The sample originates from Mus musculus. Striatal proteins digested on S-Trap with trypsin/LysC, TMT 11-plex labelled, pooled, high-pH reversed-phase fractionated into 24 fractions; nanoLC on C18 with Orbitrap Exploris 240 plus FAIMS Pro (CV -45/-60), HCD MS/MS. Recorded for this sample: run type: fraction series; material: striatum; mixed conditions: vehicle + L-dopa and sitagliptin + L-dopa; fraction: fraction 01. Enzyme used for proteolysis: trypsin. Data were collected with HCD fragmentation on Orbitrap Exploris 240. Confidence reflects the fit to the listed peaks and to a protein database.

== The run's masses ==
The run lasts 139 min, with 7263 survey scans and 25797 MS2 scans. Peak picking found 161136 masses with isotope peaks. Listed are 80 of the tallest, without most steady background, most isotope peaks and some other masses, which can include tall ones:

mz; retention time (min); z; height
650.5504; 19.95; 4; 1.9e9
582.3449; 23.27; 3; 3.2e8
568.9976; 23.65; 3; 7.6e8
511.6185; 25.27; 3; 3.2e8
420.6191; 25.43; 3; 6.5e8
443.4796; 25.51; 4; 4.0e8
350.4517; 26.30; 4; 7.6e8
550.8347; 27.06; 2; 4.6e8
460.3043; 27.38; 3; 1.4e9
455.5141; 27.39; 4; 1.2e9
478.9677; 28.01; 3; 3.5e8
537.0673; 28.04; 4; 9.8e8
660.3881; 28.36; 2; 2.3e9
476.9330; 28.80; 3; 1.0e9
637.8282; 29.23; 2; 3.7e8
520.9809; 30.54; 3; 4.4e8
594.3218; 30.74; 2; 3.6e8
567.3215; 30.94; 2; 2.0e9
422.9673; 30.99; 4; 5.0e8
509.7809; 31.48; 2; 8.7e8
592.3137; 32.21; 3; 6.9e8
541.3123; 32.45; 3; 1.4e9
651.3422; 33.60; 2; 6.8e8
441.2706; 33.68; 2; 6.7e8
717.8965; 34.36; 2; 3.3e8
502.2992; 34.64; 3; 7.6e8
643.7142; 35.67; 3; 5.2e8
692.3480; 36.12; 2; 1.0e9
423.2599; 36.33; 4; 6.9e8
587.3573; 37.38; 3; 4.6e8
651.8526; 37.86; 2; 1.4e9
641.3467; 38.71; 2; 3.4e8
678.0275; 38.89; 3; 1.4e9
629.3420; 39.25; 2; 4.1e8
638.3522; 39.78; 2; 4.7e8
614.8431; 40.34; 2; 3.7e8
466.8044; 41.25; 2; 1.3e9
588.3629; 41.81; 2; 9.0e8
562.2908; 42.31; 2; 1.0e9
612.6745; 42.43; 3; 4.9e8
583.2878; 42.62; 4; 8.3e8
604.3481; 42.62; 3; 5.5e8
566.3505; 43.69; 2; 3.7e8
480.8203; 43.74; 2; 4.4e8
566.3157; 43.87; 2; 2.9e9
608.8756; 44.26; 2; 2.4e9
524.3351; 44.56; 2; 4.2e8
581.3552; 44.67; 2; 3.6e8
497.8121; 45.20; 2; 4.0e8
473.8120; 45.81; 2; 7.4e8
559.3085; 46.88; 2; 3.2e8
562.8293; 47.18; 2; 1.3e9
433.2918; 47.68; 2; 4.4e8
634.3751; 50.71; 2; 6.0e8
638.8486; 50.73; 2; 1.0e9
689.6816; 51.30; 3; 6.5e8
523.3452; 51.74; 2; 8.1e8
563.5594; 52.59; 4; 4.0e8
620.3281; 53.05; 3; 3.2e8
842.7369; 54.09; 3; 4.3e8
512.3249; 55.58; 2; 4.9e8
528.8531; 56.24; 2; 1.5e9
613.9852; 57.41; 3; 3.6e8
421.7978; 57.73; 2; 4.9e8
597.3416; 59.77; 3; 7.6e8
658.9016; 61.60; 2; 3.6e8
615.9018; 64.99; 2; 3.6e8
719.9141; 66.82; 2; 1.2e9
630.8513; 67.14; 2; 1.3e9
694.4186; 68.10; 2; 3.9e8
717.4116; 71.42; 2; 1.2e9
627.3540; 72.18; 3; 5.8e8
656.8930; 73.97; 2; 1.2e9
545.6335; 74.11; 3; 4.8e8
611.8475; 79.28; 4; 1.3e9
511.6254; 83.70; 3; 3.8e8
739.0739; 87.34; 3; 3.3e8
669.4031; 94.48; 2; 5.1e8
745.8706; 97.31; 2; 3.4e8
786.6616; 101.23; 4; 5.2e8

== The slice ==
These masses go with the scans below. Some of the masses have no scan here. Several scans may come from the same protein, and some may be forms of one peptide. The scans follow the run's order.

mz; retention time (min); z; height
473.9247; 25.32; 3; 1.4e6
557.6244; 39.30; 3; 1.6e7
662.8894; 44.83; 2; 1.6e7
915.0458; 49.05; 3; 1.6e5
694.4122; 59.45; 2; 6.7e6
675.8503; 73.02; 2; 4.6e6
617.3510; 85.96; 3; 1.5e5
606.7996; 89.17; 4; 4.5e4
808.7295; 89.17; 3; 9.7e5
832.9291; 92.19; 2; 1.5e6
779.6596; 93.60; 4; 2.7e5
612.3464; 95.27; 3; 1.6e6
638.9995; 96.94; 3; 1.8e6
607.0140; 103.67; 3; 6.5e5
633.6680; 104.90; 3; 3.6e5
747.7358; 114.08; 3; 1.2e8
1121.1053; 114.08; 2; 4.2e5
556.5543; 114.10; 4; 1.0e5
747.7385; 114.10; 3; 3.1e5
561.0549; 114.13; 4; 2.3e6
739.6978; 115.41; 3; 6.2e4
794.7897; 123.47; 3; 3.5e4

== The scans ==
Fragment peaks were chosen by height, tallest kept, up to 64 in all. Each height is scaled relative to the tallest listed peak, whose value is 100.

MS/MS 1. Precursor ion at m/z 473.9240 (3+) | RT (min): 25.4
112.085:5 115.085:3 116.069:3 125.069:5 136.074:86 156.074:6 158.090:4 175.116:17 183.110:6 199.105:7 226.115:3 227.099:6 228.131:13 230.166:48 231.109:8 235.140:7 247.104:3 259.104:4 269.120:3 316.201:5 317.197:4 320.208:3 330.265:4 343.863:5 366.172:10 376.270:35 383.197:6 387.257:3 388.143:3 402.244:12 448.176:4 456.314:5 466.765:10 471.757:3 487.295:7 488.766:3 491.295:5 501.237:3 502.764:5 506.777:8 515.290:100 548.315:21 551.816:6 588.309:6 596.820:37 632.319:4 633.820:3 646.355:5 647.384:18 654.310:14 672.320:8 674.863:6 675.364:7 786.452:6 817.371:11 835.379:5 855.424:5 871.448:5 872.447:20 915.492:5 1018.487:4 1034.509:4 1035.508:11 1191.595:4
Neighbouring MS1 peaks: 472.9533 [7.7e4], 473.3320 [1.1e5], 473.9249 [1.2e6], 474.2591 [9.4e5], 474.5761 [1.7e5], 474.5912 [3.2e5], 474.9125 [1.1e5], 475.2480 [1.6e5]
Explained peaks:
- y(1)+, 376.270
- y(2)+, 491.295
- y(3)+, 548.315
- y(4)+, 647.384
- y(5)++, 402.244
- y(6)++, 466.765
- y(7)++, 515.290
- y(8)++, 596.820
- y(9)++, 646.355
- y(10)++, 674.863
- b(3)+, 228.131
- b(8)+, 872.447
- y(5)-NH3+, 786.452
- y(6)-NH3+, 915.492
- y(7)-NH3++, 506.777
- y(8)-NH3++, 588.309
- b(8)-NH3+, 855.424
- int. PE-CO, 199.105
- int. PE, 227.099
- int. PER, 383.197
- int. PERVGD, 654.310
- imm(R-NH3), 112.085
- imm(Y), 136.074
- intact tag, 230.166
- y(10)++ iso1, 675.364
Putative peptide: AGVYPERVGDK(+229.16)
Est. probability: 0.99
Source protein: Dynamin-1 (Dnm1, P39053)

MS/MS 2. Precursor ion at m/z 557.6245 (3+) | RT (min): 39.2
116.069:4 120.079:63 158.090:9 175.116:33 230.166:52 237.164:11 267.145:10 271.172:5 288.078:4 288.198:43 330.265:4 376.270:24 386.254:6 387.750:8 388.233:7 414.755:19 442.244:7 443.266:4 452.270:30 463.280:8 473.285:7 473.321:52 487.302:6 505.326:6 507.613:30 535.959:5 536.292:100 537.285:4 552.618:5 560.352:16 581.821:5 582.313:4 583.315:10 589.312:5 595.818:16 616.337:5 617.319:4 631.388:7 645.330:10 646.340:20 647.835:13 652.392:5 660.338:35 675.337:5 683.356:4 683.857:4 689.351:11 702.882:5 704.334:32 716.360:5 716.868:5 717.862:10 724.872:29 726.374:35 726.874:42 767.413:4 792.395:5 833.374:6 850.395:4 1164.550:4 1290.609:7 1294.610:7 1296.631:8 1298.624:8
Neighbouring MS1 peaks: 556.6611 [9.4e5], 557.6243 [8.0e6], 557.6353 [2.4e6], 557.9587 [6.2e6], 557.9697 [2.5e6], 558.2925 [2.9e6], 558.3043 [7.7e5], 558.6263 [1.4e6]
Explained peaks:
- y(1)+, 175.116
- y(2)+, 288.198
- y(4)++, 387.750
- y(5)++, 452.270
- y(7)++, 583.315
- y(8)++, 647.835
- y(1)-NH3+, 158.090
- y(2)-NH3+, 271.172
- y(5)-H2O++, 443.266
- b(2)-CH4SO+, 442.244
- b(3)-CH4SO+, 589.312
- b(4)-CH4SO+, 704.334
- b(5)-CH4SO+, 833.374
- p-CH4SO+++, 536.292
- int. EK(+229.16)E, 616.337
- imm(F), 120.079
- intact tag, 230.166
Putative peptide: (+229.16)-M(+15.99)EFDEK(+229.16)ELR
Est. probability: 0.99
Source protein: Dynamin-1 (Dnm1, P39053)

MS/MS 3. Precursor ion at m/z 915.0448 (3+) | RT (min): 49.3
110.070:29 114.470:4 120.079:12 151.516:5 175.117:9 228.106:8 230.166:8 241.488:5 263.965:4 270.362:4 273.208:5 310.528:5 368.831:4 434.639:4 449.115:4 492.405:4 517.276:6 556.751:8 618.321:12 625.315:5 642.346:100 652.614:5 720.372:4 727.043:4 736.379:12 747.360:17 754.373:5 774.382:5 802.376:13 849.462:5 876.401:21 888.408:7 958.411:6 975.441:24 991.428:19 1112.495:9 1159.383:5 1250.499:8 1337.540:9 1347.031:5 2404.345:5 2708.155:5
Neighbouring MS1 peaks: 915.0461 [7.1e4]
Explained peaks:
- y(1)+, 175.117
- y(5)+, 642.346
- y(7)+, 888.408
- y(8)+, 975.441
- y(9)+, 1112.495
- y(9)++, 556.751
- b(3)+, 517.276
- b(4)+, 618.321
- b(5)+, 747.360
- b(6)+, 876.401
- b(7)+, 991.428
- b(10)+, 1250.499
- b(11)+, 1337.540
- y(5)-NH3+, 625.315
- y(8)-NH3+, 958.411
- a(1)+, 273.208
- imm(H), 110.070
- imm(F), 120.079
- intact tag, 230.166
Putative peptide: (+229.16)-ASETEEN(+0.98)GSDSFM(+15.99)HSMDPQLER
Est. probability: 0.99
Source protein: Dynamin-1 (Dnm1, P39053)

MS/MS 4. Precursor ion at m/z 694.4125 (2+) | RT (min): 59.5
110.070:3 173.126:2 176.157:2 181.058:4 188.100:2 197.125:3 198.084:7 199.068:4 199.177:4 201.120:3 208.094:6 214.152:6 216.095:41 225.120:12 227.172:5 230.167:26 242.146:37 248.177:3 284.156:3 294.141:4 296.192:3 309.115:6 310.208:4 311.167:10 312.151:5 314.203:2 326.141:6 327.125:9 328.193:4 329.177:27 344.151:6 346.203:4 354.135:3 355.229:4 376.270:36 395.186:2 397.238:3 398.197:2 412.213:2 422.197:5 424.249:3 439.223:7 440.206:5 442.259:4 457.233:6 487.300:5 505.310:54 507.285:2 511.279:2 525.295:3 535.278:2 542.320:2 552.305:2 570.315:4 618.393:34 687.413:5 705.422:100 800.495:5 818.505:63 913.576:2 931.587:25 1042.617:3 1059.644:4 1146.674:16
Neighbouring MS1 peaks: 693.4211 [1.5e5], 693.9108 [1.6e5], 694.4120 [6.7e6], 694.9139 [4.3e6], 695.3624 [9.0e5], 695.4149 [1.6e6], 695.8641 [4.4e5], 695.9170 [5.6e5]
Explained peaks:
- y(1)+, 376.270
- y(2)+, 505.310
- y(3)+, 618.393
- y(4)+, 705.422
- y(5)+, 818.505
- y(6)+, 931.587
- y(7)+, 1059.644
- y(8)+, 1146.674
- b(2)+, 242.146
- b(3)+, 329.177
- b(4)+, 457.233
- b(5)+, 570.315
- y(2)-H2O+, 487.300
- y(4)-H2O+, 687.413
- y(5)-H2O+, 800.495
- y(6)-H2O+, 913.576
- y(7)-NH3+, 1042.617
- b(2)-NH3+, 225.120
- b(3)-H2O+, 311.167
- b(3)-NH3+, 312.151
- b(4)-H2O+, 439.223
- b(4)-NH3+, 440.206
- b(5)-H2O+, 552.305
- a(2)+, 214.152
- a(5)+, 542.320
- int. LS-CO, 173.126
- int. QS-CO, 188.100
- int. QS-H2O, 198.084
- int. LL-CO, 199.177
- int. LS, 201.120
- int. QS, 216.095
- int. LL, 227.172
- int. LLS-H2O, 296.192
- int. LLS, 314.203
- int. QSQ-H2O, 326.141
- int. QSQ, 344.151
- int. QLL, 355.229
- int. SQLL, 442.259
- intact tag, 230.167
Putative peptide: LQSQLLSIEK(+229.16)
Est. probability: 0.80
Other possibilities: LQSQLLSLEK(+229.16) - 0.20
These differ only by I and L, which have the same mass.
Source protein: Dynamin-1 (Dnm1, P39053) (or a close relative)

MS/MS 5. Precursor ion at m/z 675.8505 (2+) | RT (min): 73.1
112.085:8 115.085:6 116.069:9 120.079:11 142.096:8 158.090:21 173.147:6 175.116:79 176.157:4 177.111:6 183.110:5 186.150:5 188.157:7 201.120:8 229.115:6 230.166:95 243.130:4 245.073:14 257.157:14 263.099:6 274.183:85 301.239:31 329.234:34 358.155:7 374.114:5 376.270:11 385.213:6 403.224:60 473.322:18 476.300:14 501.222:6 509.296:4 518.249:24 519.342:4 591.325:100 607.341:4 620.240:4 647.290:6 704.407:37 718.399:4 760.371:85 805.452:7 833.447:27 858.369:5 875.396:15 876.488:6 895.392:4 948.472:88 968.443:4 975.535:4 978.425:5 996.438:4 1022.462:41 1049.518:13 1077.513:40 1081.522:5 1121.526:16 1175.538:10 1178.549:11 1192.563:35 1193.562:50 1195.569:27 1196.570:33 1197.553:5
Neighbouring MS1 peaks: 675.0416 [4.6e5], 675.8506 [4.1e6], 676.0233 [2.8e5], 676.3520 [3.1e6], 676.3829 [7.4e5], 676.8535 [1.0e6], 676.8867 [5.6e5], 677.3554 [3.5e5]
Explained peaks:
- y(1)+, 175.116
- y(2)+, 274.183
- y(3)+, 403.224
- y(4)+, 518.249
- y(5)+, 647.290
- y(6)+, 760.371
- y(7)+, 875.396
- y(8)+, 1022.462
- b(1)+, 329.234
- b(2)+, 476.300
- b(3)+, 591.325
- b(4)+, 704.407
- b(5)+, 833.447
- b(6)+, 948.472
- b(7)+, 1077.513
- y(1)-NH3+, 158.090
- y(2)-NH3+, 257.157
- y(3)-H2O+, 385.213
- y(4)-NH3+, 501.222
- y(7)-NH3+, 858.369
- a(1)+, 301.239
- a(5)+, 805.452
- a(7)+, 1049.518
- int. DL-CO, 201.120
- int. DL, 229.115
- int. LE, 243.130
- int. ED, 245.073
- int. FD, 263.099
- int. DLE, 358.155
- int. EDE, 374.114
- imm(R-NH3), 112.085
- imm(F), 120.079
- intact tag, 230.166
Putative peptide: (+229.16)-VFDLEDEVR
Est. probability: 0.99
Source protein: WD repeat-containing protein 18 (Wdr18, Q4VBE8)

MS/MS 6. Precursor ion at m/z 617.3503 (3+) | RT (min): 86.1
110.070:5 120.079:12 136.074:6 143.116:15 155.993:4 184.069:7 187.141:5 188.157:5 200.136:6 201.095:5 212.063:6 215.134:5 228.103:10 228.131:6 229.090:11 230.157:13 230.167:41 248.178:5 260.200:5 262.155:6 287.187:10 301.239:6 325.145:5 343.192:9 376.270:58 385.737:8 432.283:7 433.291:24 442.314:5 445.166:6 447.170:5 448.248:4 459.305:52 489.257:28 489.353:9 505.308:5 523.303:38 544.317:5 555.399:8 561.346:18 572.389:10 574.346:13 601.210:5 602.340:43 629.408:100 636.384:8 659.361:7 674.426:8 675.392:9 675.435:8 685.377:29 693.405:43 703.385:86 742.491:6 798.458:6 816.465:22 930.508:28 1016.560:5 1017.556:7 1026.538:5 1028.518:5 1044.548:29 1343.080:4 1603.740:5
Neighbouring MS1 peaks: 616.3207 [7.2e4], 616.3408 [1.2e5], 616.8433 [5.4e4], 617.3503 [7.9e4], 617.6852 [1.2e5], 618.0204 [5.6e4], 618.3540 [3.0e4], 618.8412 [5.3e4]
Explained peaks:
- y(1)+, 376.270
- y(2)+, 523.303
- y(2)++, 262.155
- y(3)+, 636.384
- y(4)+, 693.405
- b(1)+, 287.187
- b(2)+, 489.257
- b(3)+, 602.340
- b(4)+, 703.385
- b(5)+, 816.465
- b(6)+, 930.508
- b(7)+, 1044.548
- y(2)-CH4SO+, 459.305
- y(2)-CH4SO++, 230.157
- y(3)-CH4SO+, 572.389
- y(4)-CH4SO+, 629.408
- y(4)-H2O+, 675.392
- y(5)-CH4SO+, 742.491
- b(4)-H2O+, 685.377
- b(5)-H2O+, 798.458
- b(7)-H2O+, 1026.538
- a(3)+, 574.346
- a(7)+, 1016.560
- int. LT-CO, 187.141
- int. IN-CO, 200.136
- int. NN-CO, 201.095
- int. LT, 215.134
- int. IN, 228.131
- int. NN, 229.090
- intact tag, 230.167
Putative peptide: (+229.16)-GW(+15.99)LTINNIGIM(+15.99)K(+229.16)
Est. probability: 0.90
Source protein: Dynamin-1 (Dnm1, P39053)

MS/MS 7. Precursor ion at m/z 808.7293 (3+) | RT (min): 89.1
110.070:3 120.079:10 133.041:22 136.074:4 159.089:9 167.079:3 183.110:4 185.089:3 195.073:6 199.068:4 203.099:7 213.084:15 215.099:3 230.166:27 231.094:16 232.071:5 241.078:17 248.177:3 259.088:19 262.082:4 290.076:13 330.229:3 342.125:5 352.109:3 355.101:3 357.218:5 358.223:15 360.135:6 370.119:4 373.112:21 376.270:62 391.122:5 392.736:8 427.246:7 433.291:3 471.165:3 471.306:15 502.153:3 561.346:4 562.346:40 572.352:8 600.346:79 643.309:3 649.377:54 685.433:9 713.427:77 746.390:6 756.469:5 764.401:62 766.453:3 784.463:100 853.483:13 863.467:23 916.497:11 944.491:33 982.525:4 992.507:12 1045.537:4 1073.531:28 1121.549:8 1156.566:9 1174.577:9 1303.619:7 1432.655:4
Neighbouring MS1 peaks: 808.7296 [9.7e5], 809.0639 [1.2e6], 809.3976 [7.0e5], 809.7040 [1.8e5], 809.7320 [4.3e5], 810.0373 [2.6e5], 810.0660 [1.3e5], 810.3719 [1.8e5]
Explained peaks:
- y(1)+, 376.270
- y(2)+, 562.346
- y(3)+, 649.377
- y(4)+, 764.401
- y(5)+, 863.467
- y(6)+, 992.507
- y(7)+, 1121.549
- b(1)+, 358.223
- b(2)+, 471.306
- b(3)+, 600.346
- b(4)+, 713.427
- b(5)+, 784.463
- b(6)+, 944.491
- b(7)+, 1073.531
- b(8)+, 1174.577
- b(9)+, 1303.619
- b(10)+, 1432.655
- y(4)-H2O+, 746.390
- b(5)-H2O+, 766.453
- b(8)-H2O+, 1156.566
- a(1)+, 330.229
- a(3)+, 572.352
- a(4)+, 685.433
- a(5)+, 756.469
- a(6)+, 916.497
- a(7)+, 1045.537
- int. ET-CO, 203.099
- int. ET-H2O, 213.084
- int. VD, 215.099
- int. ET, 231.094
- int. AC(+57.02), 232.071
- int. Q(+0.98)E-H2O, 241.078
- int. Q(+0.98)E, 259.088
- int. C(+57.02)E-CO, 262.082
- int. C(+57.02)E, 290.076
- int. ETQ(+0.98)-H2O, 342.125
- int. ETQ(+0.98), 360.135
- int. C(+57.02)ET-H2O, 373.112
- int. C(+57.02)ET, 391.122
- int. LELA, 427.246
- imm(C(cam)), 133.041
- imm(W), 159.089
- intact tag, 230.166
Putative peptide: (+229.16)-QLELAC(+57.02)ETQ(+0.98)EEVDSWK(+229.16)
Est. probability: 0.98
Source protein: Dynamin-1 (Dnm1, P39053)

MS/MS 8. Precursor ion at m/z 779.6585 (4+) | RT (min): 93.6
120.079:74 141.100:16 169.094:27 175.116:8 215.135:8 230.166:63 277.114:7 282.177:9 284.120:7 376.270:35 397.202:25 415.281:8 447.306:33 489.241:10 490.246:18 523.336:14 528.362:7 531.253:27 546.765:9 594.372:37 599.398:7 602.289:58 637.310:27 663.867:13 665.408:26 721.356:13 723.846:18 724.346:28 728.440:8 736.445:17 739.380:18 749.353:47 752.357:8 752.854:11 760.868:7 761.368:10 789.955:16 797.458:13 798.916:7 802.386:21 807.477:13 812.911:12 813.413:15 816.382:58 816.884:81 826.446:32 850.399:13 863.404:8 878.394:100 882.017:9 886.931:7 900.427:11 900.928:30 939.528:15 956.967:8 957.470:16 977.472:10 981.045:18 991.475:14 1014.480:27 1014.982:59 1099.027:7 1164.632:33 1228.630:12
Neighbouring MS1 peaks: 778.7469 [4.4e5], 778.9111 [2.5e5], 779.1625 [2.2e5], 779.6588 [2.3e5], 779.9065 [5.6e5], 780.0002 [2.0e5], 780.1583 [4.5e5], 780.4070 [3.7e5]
Explained peaks:
- y(1)+, 376.270
- y(2)+, 447.306
- y(3)+, 594.372
- y(4)+, 665.408
- y(5)+, 736.445
- y(6)+, 807.477
- b(6)+, 977.472
- b(6)++, 489.241
- b(11)++, 723.846
- b(12)++, 752.357
- b(13)++, 816.382
- b(15)++, 900.427
- b(16)++, 956.967
- b(17)++, 1014.480
- b(2)-H2O+, 490.246
- int. PAL, 282.177
- int. DPA, 284.120
- int. PALD, 397.202
- imm(F), 120.079
- intact tag, 230.166
- b(11)++ iso1, 724.346
- b(12)++ iso1, 752.854
- b(13)++ iso1, 816.884
- b(16)++ iso1, 957.470
- b(17)++ iso1, 1014.982
Putative peptide: (+229.16)-DYTRPDLPSGDGQPALDPAIAAAFAK(+229.16)
Est. probability: 0.99
Source protein: Polypyrimidine tract-binding protein 2 (Ptbp2, Q91Z31)

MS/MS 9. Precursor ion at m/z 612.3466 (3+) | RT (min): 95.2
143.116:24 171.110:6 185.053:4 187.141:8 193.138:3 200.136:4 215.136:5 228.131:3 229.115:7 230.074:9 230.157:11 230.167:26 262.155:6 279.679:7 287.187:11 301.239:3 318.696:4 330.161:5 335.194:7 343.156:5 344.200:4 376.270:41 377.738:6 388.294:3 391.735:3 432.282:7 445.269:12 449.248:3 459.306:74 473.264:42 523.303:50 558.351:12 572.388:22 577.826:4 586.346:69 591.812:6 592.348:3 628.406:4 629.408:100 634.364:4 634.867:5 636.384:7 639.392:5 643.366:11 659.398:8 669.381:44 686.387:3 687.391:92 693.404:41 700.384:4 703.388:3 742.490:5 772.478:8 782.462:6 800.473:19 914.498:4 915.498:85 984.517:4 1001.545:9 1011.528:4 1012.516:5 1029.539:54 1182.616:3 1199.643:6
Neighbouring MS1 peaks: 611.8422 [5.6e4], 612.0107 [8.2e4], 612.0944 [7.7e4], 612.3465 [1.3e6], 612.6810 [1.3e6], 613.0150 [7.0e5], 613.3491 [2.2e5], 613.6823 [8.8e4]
Relative to scan 6, this peptide measures about 15.01 Da lighter. Recurring here: scan 6's b(1)+, y(1)+, y(2)+, y(2)++, y(3)+ and y(4)+. Moved by the same mass: scan 6's b(6)+ to 915.498, b(7)+ to 1029.539.
Explained peaks:
- y(1)+, 376.270
- y(2)+, 523.303
- y(2)++, 262.155
- y(3)+, 636.384
- y(3)++, 318.696
- y(4)+, 693.404
- b(1)+, 287.187
- b(2)+, 473.264
- b(3)+, 586.346
- b(4)+, 687.391
- b(5)+, 800.473
- b(6)+, 915.498
- b(7)+, 1029.539
- b(9)+, 1199.643
- y(2)-CH4SO+, 459.306
- y(2)-CH4SO++, 230.157
- y(3)-CH4SO+, 572.388
- y(4)-CH4SO+, 629.408
- y(5)-CH4SO+, 742.490
- b(4)-H2O+, 669.381
- b(5)-H2O+, 782.462
- b(7)-H2O+, 1011.528
- b(7)-NH3+, 1012.516
- b(9)-NH3+, 1182.616
- a(2)+, 445.269
- a(3)+, 558.351
- a(4)+, 659.398
- a(5)+, 772.478
- a(7)+, 1001.545
- int. IG-CO, 143.116
- int. IG, 171.110
- int. LT-CO, 187.141
- int. NI-CO, 200.136
- int. LT, 215.136
- int. NI, 228.131
- int. IN(+0.98), 229.115
- int. N(+0.98)N, 230.074
- int. TIN(+0.98), 330.161
- int. IN(+0.98)N, 343.156
- intact tag, 230.167
Putative peptide: (+229.16)-GWLTIN(+0.98)NIGIM(+15.99)K(+229.16)
Est. probability: 0.98
Source protein: Dynamin-1 (Dnm1, P39053)

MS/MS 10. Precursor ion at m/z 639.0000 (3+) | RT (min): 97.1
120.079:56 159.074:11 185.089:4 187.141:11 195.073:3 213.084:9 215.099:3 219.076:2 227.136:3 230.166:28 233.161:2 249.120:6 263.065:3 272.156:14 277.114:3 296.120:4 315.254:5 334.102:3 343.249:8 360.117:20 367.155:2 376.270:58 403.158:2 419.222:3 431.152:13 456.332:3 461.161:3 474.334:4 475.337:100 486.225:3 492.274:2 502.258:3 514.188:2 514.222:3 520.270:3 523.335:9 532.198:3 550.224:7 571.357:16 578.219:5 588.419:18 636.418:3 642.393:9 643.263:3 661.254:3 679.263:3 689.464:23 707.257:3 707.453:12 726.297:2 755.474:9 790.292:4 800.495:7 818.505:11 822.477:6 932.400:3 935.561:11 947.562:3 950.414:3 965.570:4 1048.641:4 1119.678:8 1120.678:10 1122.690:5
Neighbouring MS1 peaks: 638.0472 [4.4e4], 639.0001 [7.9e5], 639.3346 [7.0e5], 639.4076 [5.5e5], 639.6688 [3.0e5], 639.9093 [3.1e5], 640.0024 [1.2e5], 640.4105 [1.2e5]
Explained peaks:
- y(1)+, 376.270
- y(2)+, 475.337
- y(3)+, 588.419
- y(4)+, 689.464
- y(5)+, 818.505
- y(6)+, 965.570
- b(2)+, 159.074
- b(3)+, 272.156
- b(4)+, 419.222
- b(5)+, 520.270
- b(9)+, 950.414
- y(5)-H2O+, 800.495
- y(6)-H2O+, 947.562
- b(5)-H2O+, 502.258
- b(9)-H2O+, 932.400
- a(5)+, 492.274
- int. PD-CO, 185.089
- int. PD, 213.084
- int. M(+15.99)A, 219.076
- int. FT, 249.120
- int. DM(+15.99), 263.065
- int. FE, 277.114
- int. DM(+15.99)A, 334.102
- int. PDM(+15.99), 360.117
- int. PDM(+15.99)A, 431.152
- int. TPDM(+15.99), 461.161
- int. PDM(+15.99)AF, 578.219
- int. PDM(+15.99)AFE, 707.257
- imm(F), 120.079
- intact tag, 230.166
Putative peptide: TGLFTPDM(+15.99)AFETIVK(+229.16)
Est. probability: 0.95
Source protein: Dynamin-1 (Dnm1, P39053)

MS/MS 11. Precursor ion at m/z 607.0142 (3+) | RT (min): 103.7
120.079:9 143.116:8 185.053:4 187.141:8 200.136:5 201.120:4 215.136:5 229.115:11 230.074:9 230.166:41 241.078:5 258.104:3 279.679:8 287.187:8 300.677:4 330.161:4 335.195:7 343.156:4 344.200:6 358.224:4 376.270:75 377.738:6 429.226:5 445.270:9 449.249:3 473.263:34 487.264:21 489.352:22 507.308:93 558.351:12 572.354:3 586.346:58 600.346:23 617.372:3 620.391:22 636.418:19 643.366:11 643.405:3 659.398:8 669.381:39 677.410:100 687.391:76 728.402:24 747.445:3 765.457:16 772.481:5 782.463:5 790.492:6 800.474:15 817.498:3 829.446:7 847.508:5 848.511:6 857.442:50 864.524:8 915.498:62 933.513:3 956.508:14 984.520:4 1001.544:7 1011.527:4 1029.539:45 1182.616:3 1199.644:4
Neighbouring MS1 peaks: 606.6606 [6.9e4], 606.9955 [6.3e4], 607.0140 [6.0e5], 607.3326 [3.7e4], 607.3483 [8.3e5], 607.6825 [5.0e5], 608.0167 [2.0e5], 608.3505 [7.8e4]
Relative to scan 9, the neutral mass is about 16.00 Da lighter. Recurring here: that scan's b(2)+, b(3)+, b(4)+, b(5)+, b(6)+, b(7)+, b(9)+ and y(1)+. Shifted by that mass: that scan's y(2)+ to 507.308, y(3)+ to 620.391, y(4)+ to 677.410.
Explained peaks:
- y(1)+, 376.270
- y(2)+, 507.308
- y(3)+, 620.391
- y(4)+, 677.410
- y(5)+, 790.492
- b(1)+, 287.187
- b(2)+, 473.263
- b(3)+, 586.346
- b(4)+, 687.391
- b(5)+, 800.474
- b(6)+, 915.498
- b(7)+, 1029.539
- b(9)+, 1199.644
- y(4)-H2O+, 659.398
- b(4)-H2O+, 669.381
- b(5)-H2O+, 782.463
- b(7)-H2O+, 1011.527
- b(9)-NH3+, 1182.616
- a(2)+, 445.270
- a(3)+, 558.351
- a(5)+, 772.481
- a(7)+, 1001.544
- int. LT-CO, 187.141
- int. IN(+0.98)-CO, 201.120
- int. LT, 215.136
- int. IN(+0.98), 229.115
- int. N(+0.98)N, 230.074
- int. TIN(+0.98), 330.161
- int. IN(+0.98)N, 343.156
- intact tag, 230.166
Putative peptide: (+229.16)-GWLTIN(+0.98)NIGIMK(+229.16)
Est. probability: 0.95
Source protein: Dynamin-1 (Dnm1, P39053)

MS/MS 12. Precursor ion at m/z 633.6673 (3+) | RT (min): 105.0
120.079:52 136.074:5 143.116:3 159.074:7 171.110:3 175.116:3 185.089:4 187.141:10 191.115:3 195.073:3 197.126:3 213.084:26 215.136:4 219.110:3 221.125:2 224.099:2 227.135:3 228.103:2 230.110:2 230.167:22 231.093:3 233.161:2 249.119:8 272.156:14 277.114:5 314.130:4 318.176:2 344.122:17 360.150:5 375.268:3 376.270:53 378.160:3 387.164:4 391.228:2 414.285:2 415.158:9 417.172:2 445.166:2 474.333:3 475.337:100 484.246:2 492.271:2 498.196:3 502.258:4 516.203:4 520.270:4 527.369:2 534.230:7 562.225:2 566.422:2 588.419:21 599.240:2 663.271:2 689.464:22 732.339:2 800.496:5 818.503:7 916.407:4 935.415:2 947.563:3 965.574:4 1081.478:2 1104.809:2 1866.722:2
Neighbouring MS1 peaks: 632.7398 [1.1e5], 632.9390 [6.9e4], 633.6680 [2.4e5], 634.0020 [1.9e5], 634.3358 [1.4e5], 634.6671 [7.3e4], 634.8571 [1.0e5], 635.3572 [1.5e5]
Against scan 10, this peptide measures about 16.00 Da lighter. The peaks in common include scan 10's b(3)+, b(5)+, y(1)+, y(2)+, y(3)+, y(4)+, y(5)+ and y(6)+.
Explained peaks:
- y(1)+, 376.270
- y(2)+, 475.337
- y(3)+, 588.419
- y(4)+, 689.464
- y(5)+, 818.503
- y(6)+, 965.574
- b(2)+, 159.074
- b(3)+, 272.156
- b(5)+, 520.270
- b(7)+, 732.339
- b(10)+, 1081.478
- y(5)-H2O+, 800.496
- y(6)-H2O+, 947.563
- b(5)-H2O+, 502.258
- b(9)-H2O+, 916.407
- a(5)+, 492.271
- int. GL-CO, 143.116
- int. GL, 171.110
- int. PD-CO, 185.089
- int. TI-CO, 187.141
- int. AF-CO, 191.115
- int. TI-H2O, 197.126
- int. PD, 213.084
- int. TI, 215.136
- int. AF, 219.110
- int. FT-CO, 221.125
- int. ET, 231.093
- int. FT, 249.119
- int. FE, 277.114
- int. TPD, 314.130
- int. GLF, 318.176
- int. PDM, 344.122
- int. FET-H2O, 360.150
- int. FET, 378.160
- int. PDMA, 415.158
- int. TPDM, 445.166
- int. PDMAF, 562.225
- imm(F), 120.079
- intact tag, 230.167
Putative peptide: TGLFTPDMAFETIVK(+229.16)
Est. probability: 0.99
Source protein: Dynamin-1 (Dnm1, P39053)

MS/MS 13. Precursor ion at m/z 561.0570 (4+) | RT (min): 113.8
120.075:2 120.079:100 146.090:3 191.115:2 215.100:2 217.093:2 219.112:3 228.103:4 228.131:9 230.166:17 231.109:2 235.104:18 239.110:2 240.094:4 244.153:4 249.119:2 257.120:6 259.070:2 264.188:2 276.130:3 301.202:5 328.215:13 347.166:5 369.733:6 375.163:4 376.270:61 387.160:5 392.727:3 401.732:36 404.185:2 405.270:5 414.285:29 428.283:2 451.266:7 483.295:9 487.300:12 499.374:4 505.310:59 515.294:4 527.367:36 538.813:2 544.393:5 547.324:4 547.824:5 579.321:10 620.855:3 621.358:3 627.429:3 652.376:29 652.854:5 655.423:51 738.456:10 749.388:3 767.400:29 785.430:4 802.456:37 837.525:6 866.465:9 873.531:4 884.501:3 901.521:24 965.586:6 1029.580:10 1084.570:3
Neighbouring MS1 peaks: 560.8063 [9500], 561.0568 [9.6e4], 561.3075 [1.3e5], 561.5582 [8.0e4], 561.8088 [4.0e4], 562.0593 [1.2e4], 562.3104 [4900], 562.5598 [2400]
Explained peaks:
- y(1)+, 376.270
- y(2)+, 505.310
- y(3)+, 652.376
- y(4)+, 767.400
- y(5)+, 866.465
- y(7)+, 1084.570
- b(1)+, 301.202
- b(2)+, 414.285
- b(3)+, 527.367
- b(4)+, 655.423
- b(5)+, 802.456
- b(6)+, 901.521
- b(7)+, 1029.580
- y(2)-H2O+, 487.300
- y(2)-H2O++, 244.153
- y(4)-H2O+, 749.388
- b(5)-CH4SO+, 738.456
- b(5)-NH3+, 785.430
- b(6)-CH4SO+, 837.525
- b(6)-NH3+, 884.501
- b(7)-CH4SO+, 965.586
- a(3)+, 499.374
- a(4)+, 627.429
- a(6)+, 873.531
- int. VD, 215.100
- int. VQ, 228.131
- int. QQ, 257.120
- int. QF, 276.130
- int. QFA, 347.166
- int. QM(+15.99)V, 375.163
- int. QQF, 404.185
- imm(F), 120.079
- intact tag, 230.166
Putative peptide: (+229.16)-ALLQM(+15.99)VQQFAVDFEK(+229.16)
Est. probability: 0.99
Source protein: Dynamin-1 (Dnm1, P39053) (or a close relative)

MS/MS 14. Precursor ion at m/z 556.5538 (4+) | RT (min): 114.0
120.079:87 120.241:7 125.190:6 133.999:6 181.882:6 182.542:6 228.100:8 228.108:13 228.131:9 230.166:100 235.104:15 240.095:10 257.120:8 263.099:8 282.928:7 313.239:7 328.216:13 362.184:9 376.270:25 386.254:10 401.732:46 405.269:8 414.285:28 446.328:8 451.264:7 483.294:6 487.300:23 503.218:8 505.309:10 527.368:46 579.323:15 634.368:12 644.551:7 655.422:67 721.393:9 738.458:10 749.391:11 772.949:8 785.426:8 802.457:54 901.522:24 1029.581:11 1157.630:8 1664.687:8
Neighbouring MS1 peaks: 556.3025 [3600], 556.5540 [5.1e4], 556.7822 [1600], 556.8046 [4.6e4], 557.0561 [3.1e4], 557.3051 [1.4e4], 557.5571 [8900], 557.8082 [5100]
Compared with scan 13, the neutral mass is about 18.01 Da lighter. Recurring here: that scan's b(2)+, b(3)+, b(4)+, b(5)+, b(6)+, b(7)+ and y(1)+. Shifted by that mass: that scan's y(2)+ to 487.300, y(3)+ to 634.368, y(4)+ to 749.391.
Explained peaks:
- y(1)+, 376.270
- y(2)+, 487.300
- y(3)+, 634.368
- y(4)+, 749.391
- b(2)+, 414.285
- b(3)+, 527.368
- b(4)+, 655.422
- b(5)+, 802.457
- b(6)+, 901.522
- b(7)+, 1029.581
- b(8)+, 1157.630
- b(5)-CH4SO+, 738.458
- b(5)-NH3+, 785.426
- int. VQ, 228.131
- int. DF-CO, 235.104
- int. QQ, 257.120
- int. DF, 263.099
- int. QM(+15.99)VQ, 503.218
- imm(F), 120.079
- intact tag, 230.166
Putative peptide: (+229.16)-ALLQM(+15.99)VQQFAVDFE(-18.01)K(+229.16)
Est. probability: 0.75
Other possibilities: (+229.16)-ALLQM(+15.99)VQQFAVD(-18.01)FEK(+229.16) - 0.10
Localization is not certain.
Source protein: Dynamin-1 (Dnm1, P39053) (or a close relative)

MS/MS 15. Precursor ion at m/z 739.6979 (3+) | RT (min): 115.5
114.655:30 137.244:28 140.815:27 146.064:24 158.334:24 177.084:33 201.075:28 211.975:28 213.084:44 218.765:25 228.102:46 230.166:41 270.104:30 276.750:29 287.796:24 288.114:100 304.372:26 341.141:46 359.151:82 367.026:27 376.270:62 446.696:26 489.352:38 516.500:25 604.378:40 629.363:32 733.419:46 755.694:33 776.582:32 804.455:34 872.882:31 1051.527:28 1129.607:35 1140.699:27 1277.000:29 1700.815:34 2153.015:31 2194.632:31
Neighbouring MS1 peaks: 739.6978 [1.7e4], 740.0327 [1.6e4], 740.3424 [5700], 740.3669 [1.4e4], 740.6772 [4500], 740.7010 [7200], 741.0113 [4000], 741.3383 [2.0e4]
Explained peaks: nothing assigned
Putative peptide: unidentified

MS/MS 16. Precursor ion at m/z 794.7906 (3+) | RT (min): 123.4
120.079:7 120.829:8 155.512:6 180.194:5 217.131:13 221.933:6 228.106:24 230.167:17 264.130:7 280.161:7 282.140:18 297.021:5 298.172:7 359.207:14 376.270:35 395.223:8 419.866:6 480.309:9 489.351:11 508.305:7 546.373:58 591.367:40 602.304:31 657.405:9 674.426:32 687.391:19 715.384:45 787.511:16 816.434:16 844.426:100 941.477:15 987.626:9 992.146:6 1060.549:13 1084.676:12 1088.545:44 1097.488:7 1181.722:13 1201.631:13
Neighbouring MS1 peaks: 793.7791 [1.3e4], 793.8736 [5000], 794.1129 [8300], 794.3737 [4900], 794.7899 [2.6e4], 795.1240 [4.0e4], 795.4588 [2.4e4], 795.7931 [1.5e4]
Explained peaks:
- y(1)+, 376.270
- y(2)+, 489.351
- y(3)+, 546.373
- y(4)+, 674.426
- y(5)+, 787.511
- y(7)+, 987.626
- y(8)+, 1084.676
- y(9)+, 1181.722
- y(9)++, 591.367
- b(1)+, 359.207
- b(3)+, 602.304
- b(4)+, 715.384
- b(5)+, 844.426
- b(6)+, 941.477
- b(7)+, 1088.545
- b(8)+, 1201.631
- y(4)-NH3+, 657.405
- a(4)+, 687.391
- a(5)+, 816.434
- a(7)+, 1060.549
- int. PPS-H2O, 264.130
- int. PSL-H2O, 280.161
- int. PPS, 282.140
- int. PSL, 298.172
- int. LPPS, 395.223
- int. PPSLL, 508.305
- imm(F), 120.079
- intact tag, 230.167
Putative peptide: (+229.16)-EWGLEPFLPPSLLQGIK(+229.16)
Est. probability: 0.99
Source protein: Frmpd3 (Frmpd3, A0A3G0YW97)

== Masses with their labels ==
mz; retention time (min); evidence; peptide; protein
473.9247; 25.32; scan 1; AGVYPERVGDK(+229.16); Dnm1
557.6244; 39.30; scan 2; (+229.16)-M(+15.99)EFDEK(+229.16)ELR; Dnm1
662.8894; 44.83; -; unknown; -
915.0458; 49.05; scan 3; (+229.16)-ASETEEN(+0.98)GSDSFM(+15.99)HSMDPQLER; Dnm1
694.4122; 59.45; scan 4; LQSQLLSIEK(+229.16) (I or L uncertain); Dnm1 (or a close relative)
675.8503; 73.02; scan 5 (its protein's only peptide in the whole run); (+229.16)-VFDLEDEVR; Wdr18 (rests on one peptide)
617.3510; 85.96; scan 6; (+229.16)-GW(+15.99)LTINNIGIM(+15.99)K(+229.16); Dnm1
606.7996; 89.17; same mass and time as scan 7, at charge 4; (+229.16)-QLELAC(+57.02)ETQ(+0.98)EEVDSWK(+229.16); Dnm1
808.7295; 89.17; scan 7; (+229.16)-QLELAC(+57.02)ETQ(+0.98)EEVDSWK(+229.16); Dnm1
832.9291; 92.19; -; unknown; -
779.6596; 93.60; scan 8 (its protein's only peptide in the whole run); (+229.16)-DYTRPDLPSGDGQPALDPAIAAAFAK(+229.16); Ptbp2 (rests on one peptide)
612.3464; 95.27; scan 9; (+229.16)-GWLTIN(+0.98)NIGIM(+15.99)K(+229.16); Dnm1
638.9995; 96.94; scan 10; TGLFTPDM(+15.99)AFETIVK(+229.16); Dnm1
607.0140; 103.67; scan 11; (+229.16)-GWLTIN(+0.98)NIGIMK(+229.16); Dnm1
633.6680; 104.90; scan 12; TGLFTPDMAFETIVK(+229.16); Dnm1
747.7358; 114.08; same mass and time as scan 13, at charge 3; (+229.16)-ALLQM(+15.99)VQQFAVDFEK(+229.16); Dnm1 (or a close relative)
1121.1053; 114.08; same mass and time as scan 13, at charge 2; (+229.16)-ALLQM(+15.99)VQQFAVDFEK(+229.16); Dnm1 (or a close relative)
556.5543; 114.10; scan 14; (+229.16)-ALLQM(+15.99)VQQFAVDFE(-18.01)K(+229.16) (site uncertain); Dnm1 (or a close relative)
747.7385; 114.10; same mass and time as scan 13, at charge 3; (+229.16)-ALLQM(+15.99)VQQFAVDFEK(+229.16); Dnm1 (or a close relative)
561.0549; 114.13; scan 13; (+229.16)-ALLQM(+15.99)VQQFAVDFEK(+229.16); Dnm1 (or a close relative)
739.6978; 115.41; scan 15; unknown; -
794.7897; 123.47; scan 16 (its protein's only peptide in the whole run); (+229.16)-EWGLEPFLPPSLLQGIK(+229.16); Frmpd3 (rests on one peptide)

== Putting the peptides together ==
- Scans 1, 2, 3, 4, 6, 7, 9, 10, 11, 12, 13 and 14: 8 peptides of Dynamin-1 (Dnm1, P39053). These scans cover residues 300-309, 328-342, 377-385, 400-414, 524-535, 602-617, 623-633 and 636-657 of its 867 residues. 2 of the peptides could also come from a close relative.